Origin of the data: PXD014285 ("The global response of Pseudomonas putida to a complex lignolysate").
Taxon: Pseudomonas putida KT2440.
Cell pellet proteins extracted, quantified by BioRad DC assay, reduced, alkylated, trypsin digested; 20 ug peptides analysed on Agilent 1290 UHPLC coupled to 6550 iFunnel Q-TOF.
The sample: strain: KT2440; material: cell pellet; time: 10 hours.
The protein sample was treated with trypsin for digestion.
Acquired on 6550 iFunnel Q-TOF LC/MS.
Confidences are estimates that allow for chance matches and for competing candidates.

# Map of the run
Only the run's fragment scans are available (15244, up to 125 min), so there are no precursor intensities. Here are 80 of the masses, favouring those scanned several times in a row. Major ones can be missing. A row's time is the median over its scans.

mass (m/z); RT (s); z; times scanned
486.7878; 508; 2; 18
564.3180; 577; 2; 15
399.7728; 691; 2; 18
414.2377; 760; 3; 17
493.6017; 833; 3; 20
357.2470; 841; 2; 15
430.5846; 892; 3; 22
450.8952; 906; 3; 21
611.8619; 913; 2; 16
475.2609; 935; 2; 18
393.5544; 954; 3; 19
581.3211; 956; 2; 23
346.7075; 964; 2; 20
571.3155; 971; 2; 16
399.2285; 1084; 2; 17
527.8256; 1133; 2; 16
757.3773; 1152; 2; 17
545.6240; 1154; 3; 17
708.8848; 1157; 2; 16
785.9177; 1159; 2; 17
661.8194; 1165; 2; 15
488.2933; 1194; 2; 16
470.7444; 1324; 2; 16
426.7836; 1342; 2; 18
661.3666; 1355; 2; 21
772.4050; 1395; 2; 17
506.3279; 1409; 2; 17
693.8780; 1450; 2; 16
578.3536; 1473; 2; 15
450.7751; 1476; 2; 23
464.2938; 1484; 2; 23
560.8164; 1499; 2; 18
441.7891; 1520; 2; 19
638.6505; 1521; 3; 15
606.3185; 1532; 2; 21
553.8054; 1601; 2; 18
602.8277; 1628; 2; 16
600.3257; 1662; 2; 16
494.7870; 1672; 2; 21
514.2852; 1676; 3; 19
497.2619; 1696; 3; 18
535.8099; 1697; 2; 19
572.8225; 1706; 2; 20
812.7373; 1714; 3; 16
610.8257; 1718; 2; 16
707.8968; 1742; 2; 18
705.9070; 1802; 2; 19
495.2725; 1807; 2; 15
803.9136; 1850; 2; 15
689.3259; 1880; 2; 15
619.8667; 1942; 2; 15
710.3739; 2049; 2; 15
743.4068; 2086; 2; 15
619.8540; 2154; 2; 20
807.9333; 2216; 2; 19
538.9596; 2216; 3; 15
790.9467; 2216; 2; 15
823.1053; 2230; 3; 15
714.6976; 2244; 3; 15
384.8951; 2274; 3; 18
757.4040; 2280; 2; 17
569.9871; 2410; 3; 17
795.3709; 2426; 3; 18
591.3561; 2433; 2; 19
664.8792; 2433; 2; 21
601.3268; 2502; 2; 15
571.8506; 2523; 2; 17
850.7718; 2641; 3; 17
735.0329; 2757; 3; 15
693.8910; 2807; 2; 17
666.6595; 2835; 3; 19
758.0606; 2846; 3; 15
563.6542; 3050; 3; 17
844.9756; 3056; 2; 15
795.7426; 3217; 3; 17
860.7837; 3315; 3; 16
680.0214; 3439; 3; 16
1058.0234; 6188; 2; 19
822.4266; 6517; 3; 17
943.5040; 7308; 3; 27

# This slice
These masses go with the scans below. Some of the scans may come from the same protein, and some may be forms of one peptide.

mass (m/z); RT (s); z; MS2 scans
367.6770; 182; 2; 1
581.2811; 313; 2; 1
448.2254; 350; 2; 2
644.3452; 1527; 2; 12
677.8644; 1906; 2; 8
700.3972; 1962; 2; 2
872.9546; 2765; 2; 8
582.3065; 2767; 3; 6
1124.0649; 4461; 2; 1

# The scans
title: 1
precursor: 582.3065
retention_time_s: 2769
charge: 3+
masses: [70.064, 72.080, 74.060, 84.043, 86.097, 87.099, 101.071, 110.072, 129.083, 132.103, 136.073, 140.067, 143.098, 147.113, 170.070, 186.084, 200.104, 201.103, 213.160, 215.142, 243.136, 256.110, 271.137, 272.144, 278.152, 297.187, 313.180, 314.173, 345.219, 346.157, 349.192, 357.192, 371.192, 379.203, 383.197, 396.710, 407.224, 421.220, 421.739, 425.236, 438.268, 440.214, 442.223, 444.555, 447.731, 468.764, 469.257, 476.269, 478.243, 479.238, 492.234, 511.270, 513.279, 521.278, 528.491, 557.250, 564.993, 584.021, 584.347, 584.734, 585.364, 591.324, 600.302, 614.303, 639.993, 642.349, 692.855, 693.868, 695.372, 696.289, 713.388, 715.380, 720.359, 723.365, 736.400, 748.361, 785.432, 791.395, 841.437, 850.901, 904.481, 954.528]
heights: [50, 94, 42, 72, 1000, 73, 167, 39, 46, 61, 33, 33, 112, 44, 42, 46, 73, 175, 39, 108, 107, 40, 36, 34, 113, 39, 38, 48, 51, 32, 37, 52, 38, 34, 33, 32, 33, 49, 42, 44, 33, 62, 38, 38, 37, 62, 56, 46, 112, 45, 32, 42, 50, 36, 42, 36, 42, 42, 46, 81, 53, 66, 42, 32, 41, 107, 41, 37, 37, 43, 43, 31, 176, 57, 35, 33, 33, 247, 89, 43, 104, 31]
Possible identities:
1) LEQSLAAQLAELEAMK 0.99
Source protein: a variant or close relative of Transcriptional regulator MvaT, P16 subunit (PP_2947, Q88IQ2)
Fragment assignments: {"y1^2": 74.060, "imm(E-H2O)": 84.043, "imm(L/I)": 86.097, "imm(L/I) M+1": 87.099, "imm(Q)": 101.071, "y1": 147.113, "internal AQ": 200.104, "a2": 215.142, "b2": 243.136, "y2": 278.152, "internal LAE": 314.173, "y3": 349.192, "b3": 371.192, "b4-H2O": 440.214, "y5": 591.324, "b6": 642.349, "b7-H2O": 695.372, "b7": 713.388, "y6": 720.359, "y7": 791.395, "b8": 841.437, "y8": 904.481, "b9": 954.528}

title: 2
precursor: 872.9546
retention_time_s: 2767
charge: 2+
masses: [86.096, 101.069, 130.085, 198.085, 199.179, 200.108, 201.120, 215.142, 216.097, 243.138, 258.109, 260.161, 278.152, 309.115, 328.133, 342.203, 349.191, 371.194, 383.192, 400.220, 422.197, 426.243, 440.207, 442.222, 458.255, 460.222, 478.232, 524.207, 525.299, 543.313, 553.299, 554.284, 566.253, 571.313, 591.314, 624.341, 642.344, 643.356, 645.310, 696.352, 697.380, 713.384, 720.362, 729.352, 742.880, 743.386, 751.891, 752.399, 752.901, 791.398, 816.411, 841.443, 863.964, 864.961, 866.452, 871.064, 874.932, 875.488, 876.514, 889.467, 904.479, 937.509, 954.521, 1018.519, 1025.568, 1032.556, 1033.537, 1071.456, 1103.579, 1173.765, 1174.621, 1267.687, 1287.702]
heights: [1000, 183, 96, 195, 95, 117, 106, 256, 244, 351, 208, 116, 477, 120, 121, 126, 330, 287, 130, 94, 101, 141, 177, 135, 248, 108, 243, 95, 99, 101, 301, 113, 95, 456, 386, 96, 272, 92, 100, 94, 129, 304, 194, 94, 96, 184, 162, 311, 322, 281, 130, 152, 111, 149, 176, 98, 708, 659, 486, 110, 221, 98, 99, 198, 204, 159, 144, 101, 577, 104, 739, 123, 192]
Same neutral mass as scan 1, at another charge and at about the same time. Recurring here: scan 1's b8, b9, y2, y3, y5, y6, y7 and y8.
Possible identities:
1) LEQSLAAQLAELEAMK 0.99
Source protein: a variant or close relative of Transcriptional regulator MvaT, P16 subunit (PP_2947, Q88IQ2)
Fragment assignments: {"imm(L/I)": 86.096, "y1-NH3": 130.085, "a2": 215.142, "internal QS": 216.097, "b2": 243.138, "internal EQ": 258.109, "y2": 278.152, "y3": 349.191, "b3": 371.194, "internal QSLA": 400.220, "b4-H2O": 440.207, "y4-H2O": 460.222, "y4": 478.232, "a5": 543.313, "b5-H2O": 553.299, "b5-NH3": 554.284, "b5": 571.313, "y5": 591.314, "b6-H2O": 624.341, "b6": 642.344, "b7-NH3": 696.352, "b7": 713.384, "y6": 720.362, "y14-H2O^2": 742.880, "y14-NH3^2": 743.386, "y14^2": 751.891, "y7": 791.398, "y15^2": 816.411, "b8": 841.443, "precursor-H2O^2": 863.964, "y8": 904.479, "b9-NH3": 937.509, "b9": 954.521, "b10": 1025.568, "y9": 1032.556, "y10": 1103.579, "y11": 1174.621, "b12": 1267.687, "y12": 1287.702}

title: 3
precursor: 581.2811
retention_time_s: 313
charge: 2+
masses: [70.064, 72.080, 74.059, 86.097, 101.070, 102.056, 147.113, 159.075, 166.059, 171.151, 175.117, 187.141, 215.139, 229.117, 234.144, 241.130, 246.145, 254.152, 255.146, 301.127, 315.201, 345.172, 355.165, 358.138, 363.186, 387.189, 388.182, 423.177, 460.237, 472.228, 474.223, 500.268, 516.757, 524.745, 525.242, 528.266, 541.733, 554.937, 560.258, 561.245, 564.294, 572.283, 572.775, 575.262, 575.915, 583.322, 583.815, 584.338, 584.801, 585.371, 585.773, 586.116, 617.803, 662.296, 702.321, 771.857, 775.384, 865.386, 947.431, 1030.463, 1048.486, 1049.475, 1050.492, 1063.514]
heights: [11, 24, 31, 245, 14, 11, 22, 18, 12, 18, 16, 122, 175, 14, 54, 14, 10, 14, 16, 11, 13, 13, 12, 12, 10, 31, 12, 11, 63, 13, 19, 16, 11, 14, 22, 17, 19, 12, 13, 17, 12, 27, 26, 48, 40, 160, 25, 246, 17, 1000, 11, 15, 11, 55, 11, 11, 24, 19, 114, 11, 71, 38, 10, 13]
Possible identities:
1) ITGDLSDPESK 0.99
Source protein: Ubiquinol-cytochrome c reductase iron-sulfur subunit (petA, Q88N95)
Fragment assignments: {"imm(P)": 70.064, "imm(T)": 74.059, "imm(L/I)": 86.097, "imm(E)": 102.056, "y1": 147.113, "a2": 187.141, "b2": 215.139, "y2": 234.144, "b3-H2O": 254.152, "y3-H2O": 345.172, "y3": 363.186, "b4": 387.189, "y4": 460.237, "y9^2": 474.223, "b5": 500.268, "y10^2": 524.745, "precursor-H2O^2": 572.283, "precursor-NH3^2": 572.775, "y5": 575.262, "y6": 662.296, "b7": 702.321, "y7": 775.384, "y9": 947.431, "y10-H2O": 1030.463, "y10": 1048.486}

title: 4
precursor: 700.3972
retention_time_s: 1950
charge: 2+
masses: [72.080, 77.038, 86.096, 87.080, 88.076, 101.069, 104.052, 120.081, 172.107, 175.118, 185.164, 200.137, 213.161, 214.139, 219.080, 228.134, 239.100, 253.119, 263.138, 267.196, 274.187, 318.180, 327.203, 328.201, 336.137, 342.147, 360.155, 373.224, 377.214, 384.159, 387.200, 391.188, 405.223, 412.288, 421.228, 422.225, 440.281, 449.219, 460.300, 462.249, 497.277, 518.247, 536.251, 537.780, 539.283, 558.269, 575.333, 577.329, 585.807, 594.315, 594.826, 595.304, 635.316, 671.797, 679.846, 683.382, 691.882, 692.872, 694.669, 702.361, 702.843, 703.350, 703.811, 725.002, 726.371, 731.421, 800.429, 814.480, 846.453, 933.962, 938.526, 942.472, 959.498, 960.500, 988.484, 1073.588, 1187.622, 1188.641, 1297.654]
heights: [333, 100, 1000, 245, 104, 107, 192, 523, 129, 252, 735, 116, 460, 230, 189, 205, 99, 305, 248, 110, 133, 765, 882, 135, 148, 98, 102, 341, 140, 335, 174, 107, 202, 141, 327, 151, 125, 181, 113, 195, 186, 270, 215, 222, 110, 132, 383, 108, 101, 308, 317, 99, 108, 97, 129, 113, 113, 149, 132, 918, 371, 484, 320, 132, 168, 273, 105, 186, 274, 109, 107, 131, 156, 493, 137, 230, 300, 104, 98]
Possible identities: no peptide assigned

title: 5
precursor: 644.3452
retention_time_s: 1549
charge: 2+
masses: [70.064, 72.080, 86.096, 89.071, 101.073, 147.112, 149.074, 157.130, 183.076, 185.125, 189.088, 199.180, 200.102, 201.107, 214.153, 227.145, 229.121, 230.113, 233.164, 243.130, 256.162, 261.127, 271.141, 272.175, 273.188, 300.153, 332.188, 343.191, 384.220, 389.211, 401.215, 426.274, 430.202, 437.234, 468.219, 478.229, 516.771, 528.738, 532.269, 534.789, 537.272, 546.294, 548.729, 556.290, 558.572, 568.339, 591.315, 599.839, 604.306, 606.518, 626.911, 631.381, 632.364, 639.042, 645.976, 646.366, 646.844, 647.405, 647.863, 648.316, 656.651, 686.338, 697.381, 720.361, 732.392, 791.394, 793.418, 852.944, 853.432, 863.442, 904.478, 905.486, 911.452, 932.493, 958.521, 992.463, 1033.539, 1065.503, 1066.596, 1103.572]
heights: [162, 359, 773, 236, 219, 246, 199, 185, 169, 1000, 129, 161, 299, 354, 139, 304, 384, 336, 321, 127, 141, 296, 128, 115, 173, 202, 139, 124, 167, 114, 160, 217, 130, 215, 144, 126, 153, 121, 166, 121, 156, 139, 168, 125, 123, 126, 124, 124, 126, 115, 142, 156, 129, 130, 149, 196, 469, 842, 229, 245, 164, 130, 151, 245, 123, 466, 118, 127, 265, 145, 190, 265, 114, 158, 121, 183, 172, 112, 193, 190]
Relative to scan 2, the neutral mass is about 457.22 Da lighter. Shared peaks include that scan's y4, y5, y6, y7, y8 and y10. Moved by the same mass: scan 2's b6 to 185.125 (b2 here), b7 to 256.162 (b3 here), b8 to 384.220 (b4 here), b10 to 568.339 (b6 here).
Possible identities:
1) LAAQLAELEAMK 0.99
Source protein: Transcriptional regulator MvaT, P16 subunit (PP_2947, Q88IQ2)
Fragment assignments: {"imm(L/I)": 86.096, "y1": 147.112, "b2": 185.125, "b3": 256.162, "y2-NH3": 261.127, "internal AAQ": 271.141, "b4": 384.220, "y4": 478.229, "y9^2": 516.771, "b6": 568.339, "y5": 591.315, "b7": 697.381, "y6": 720.361, "y7": 791.394, "y8": 904.478, "y10": 1103.572}

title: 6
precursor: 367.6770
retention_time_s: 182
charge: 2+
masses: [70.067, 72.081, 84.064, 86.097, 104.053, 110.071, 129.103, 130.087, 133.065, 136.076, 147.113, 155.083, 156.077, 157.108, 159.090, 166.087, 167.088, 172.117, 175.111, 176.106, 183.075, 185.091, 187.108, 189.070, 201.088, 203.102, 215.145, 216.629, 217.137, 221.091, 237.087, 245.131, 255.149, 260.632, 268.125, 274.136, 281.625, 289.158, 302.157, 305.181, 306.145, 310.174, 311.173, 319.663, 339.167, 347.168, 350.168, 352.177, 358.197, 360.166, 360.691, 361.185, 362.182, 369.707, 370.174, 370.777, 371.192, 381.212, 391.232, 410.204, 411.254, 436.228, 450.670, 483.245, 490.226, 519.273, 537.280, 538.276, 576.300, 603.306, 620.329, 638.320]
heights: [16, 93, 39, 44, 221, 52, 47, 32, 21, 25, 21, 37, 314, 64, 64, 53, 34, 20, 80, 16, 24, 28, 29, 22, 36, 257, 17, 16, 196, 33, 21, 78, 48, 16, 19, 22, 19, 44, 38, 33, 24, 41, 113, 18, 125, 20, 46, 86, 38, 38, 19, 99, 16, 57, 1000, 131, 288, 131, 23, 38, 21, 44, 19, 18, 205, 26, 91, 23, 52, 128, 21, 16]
Possible identities: not identified

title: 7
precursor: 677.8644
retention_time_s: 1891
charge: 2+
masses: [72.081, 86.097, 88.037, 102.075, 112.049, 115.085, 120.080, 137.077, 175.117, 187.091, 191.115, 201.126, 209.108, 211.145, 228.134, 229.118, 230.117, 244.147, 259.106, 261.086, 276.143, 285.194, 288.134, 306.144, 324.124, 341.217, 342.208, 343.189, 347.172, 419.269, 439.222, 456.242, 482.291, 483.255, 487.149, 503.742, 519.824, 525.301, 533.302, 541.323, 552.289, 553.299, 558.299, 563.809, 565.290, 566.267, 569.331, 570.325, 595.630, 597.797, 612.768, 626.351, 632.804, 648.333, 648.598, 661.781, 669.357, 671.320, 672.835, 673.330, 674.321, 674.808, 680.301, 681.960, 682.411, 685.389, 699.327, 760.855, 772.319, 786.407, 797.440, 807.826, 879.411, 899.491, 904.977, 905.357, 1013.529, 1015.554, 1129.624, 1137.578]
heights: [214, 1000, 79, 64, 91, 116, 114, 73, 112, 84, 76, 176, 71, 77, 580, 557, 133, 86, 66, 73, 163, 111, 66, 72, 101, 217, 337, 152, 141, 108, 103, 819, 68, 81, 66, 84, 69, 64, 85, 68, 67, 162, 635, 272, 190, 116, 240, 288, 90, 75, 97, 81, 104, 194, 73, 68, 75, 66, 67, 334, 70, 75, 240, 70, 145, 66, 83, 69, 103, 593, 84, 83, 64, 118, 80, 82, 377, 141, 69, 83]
Possible identities:
1) DIINILDPQASR 0.75
2) DIINLLDPQASR 0.25
Source protein: Transcriptional regulator MvaT, P16 subunit (PP_2947, Q88IQ2)
Fragment assignments, assuming the first: {"imm(L/I)": 86.097, "imm(D)": 88.037, "y1": 175.117, "a2": 201.126, "internal IN": 228.134, "b2": 229.118, "internal IIN": 341.217, "b3": 342.208, "b4-NH3": 439.222, "b4": 456.242, "y5": 558.299, "y10^2": 563.809, "b5": 569.331, "precursor-NH3^2": 669.357, "y6": 673.330, "b6": 682.411, "y7": 786.407, "b7": 797.440, "y8": 899.491, "y9": 1013.529}

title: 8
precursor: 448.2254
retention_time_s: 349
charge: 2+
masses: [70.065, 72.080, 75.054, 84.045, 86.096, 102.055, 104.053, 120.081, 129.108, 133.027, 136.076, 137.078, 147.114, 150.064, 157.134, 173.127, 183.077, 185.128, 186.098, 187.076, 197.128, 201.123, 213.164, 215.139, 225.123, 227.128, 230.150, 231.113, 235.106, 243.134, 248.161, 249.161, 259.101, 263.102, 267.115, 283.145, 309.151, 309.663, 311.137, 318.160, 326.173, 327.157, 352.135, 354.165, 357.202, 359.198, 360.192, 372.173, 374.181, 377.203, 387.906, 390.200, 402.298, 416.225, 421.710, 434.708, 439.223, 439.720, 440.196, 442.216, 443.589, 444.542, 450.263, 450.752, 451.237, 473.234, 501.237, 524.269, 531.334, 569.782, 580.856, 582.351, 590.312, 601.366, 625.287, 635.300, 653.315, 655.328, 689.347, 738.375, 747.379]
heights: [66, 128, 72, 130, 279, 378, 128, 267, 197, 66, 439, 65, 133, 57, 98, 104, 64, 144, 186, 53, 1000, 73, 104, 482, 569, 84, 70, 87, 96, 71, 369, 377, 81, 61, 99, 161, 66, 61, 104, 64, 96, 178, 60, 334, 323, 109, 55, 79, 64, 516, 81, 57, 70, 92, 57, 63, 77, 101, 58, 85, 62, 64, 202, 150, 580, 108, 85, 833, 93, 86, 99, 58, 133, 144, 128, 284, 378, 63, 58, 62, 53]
Possible identities:
1) EIEFETK 0.45
2) ELEFETK 0.45
Source protein: Transcriptional regulator MvaT, P16 subunit (PP_2947, Q88IQ2)
Fragment assignments, assuming the first: {"imm(E-H2O)": 84.045, "imm(L/I)": 86.096, "a1": 102.055, "imm(F)": 120.081, "y1": 147.114, "a2": 215.139, "b2-H2O": 225.123, "y2-H2O": 230.150, "b2": 243.134, "y2": 248.161, "y5-H2O^2": 318.160, "y5^2": 327.157, "b3-H2O": 354.165, "y3-H2O": 359.198, "b3": 372.173, "y3": 377.203, "internal IEF": 390.200, "precursor-H2O^2": 439.223, "b4-H2O": 501.237, "y4": 524.269, "y5-H2O": 635.300, "y5": 653.315}

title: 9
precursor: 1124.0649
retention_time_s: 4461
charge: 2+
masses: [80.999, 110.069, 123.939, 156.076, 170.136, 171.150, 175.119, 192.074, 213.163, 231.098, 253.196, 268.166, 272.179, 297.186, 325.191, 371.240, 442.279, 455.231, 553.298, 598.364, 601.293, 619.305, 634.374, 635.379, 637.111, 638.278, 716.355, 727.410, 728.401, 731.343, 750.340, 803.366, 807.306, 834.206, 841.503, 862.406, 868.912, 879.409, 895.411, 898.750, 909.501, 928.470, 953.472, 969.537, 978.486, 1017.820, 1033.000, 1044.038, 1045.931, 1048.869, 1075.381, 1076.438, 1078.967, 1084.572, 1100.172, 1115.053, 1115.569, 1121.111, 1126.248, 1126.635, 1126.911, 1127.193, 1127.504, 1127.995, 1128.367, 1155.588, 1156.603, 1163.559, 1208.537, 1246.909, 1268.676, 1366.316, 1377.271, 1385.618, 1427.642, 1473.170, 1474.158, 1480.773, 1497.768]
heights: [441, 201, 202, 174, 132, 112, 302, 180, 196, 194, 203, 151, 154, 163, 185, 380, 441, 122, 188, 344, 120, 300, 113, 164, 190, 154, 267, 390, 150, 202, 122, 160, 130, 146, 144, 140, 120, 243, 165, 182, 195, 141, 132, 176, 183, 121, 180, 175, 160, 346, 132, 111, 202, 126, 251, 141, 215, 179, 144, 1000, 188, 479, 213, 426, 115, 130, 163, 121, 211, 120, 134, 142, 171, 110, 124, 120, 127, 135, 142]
Possible identities:
1) FATEGLMQTLADELEGVAPVR 0.99
Source protein: Oxidoreductase (yciK, Q88M12)
Fragment assignments: {"y1": 175.119, "internal VAP": 268.166, "y3": 371.240, "y4": 442.279, "y6": 598.364, "b6-H2O": 601.293, "b6": 619.305, "y7": 727.410, "b7": 750.340, "y9": 969.537, "y10": 1084.572, "precursor-H2O^2": 1115.053, "precursor-NH3^2": 1115.569, "y11": 1155.588, "b11": 1163.559, "y12": 1268.676, "y14-NH3": 1480.773, "y14": 1497.768}

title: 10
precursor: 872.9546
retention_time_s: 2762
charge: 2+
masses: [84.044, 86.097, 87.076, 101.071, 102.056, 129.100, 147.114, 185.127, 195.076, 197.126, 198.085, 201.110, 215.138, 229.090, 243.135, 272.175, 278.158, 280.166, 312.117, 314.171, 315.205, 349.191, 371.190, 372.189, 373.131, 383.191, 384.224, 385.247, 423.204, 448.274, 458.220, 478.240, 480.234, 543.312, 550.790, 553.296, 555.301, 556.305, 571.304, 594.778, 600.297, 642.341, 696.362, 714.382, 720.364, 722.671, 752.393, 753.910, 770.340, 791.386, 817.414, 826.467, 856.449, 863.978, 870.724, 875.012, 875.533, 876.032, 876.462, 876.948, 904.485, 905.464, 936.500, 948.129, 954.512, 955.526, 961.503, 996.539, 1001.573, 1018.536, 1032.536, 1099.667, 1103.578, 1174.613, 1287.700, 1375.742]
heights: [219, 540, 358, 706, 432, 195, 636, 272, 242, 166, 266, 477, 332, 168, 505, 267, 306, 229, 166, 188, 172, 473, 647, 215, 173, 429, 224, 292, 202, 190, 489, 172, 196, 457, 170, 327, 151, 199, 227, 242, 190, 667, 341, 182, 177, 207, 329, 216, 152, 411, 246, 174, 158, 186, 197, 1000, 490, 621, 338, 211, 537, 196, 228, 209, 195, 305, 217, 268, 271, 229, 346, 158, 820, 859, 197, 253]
The same precursor as scan 2 and at about the same time. The peaks in common include scan 2's y4, y6, y7, y8, y9, y10, y11 and y12.
Possible identities:
1) LEQSLAAQLAELEAMK 0.99
Source protein: a variant or close relative of Transcriptional regulator MvaT, P16 subunit (PP_2947, Q88IQ2)
Fragment assignments: {"imm(E-H2O)": 84.044, "imm(L/I)": 86.097, "imm(Q)": 101.071, "imm(E)": 102.056, "y1": 147.114, "a2": 215.138, "b2": 243.135, "y2": 278.158, "internal LAE": 314.171, "y3": 349.191, "b3": 371.190, "internal LAAQ": 384.224, "b4": 458.220, "y4": 478.240, "a5": 543.312, "b5-H2O": 553.296, "b5": 571.304, "b6": 642.341, "b7-NH3": 696.362, "y6": 720.364, "y7": 791.386, "y8": 904.485, "b9-H2O": 936.500, "b9": 954.512, "y9": 1032.536, "y10": 1103.578, "y11": 1174.613, "y12": 1287.700}

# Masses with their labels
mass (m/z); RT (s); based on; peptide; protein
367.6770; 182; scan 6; unassigned; -
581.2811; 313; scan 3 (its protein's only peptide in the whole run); ITGDLSDPESK; petA (rests on one peptide)
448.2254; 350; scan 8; EIEFETK (I or L uncertain); Transcriptional regulator MvaT, P16 subunit (Q88IQ2)
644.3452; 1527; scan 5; LAAQLAELEAMK; Transcriptional regulator MvaT, P16 subunit (Q88IQ2)
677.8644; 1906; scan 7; DIINILDPQASR (I or L uncertain); Transcriptional regulator MvaT, P16 subunit (Q88IQ2)
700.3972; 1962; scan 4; unassigned; -
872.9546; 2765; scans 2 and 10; LEQSLAAQLAELEAMK; a variant or close relative of Transcriptional regulator MvaT, P16 subunit (Q88IQ2)
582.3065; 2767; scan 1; LEQSLAAQLAELEAMK; a variant or close relative of Transcriptional regulator MvaT, P16 subunit (Q88IQ2)
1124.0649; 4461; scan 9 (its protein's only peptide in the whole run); FATEGLMQTLADELEGVAPVR; yciK (rests on one peptide)

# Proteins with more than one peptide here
- Scans 1, 2, 5, 7, 8 and 10: 4 peptides of Transcriptional regulator MvaT, P16 subunit (PP_2947, Q88IQ2) or of its close relatives.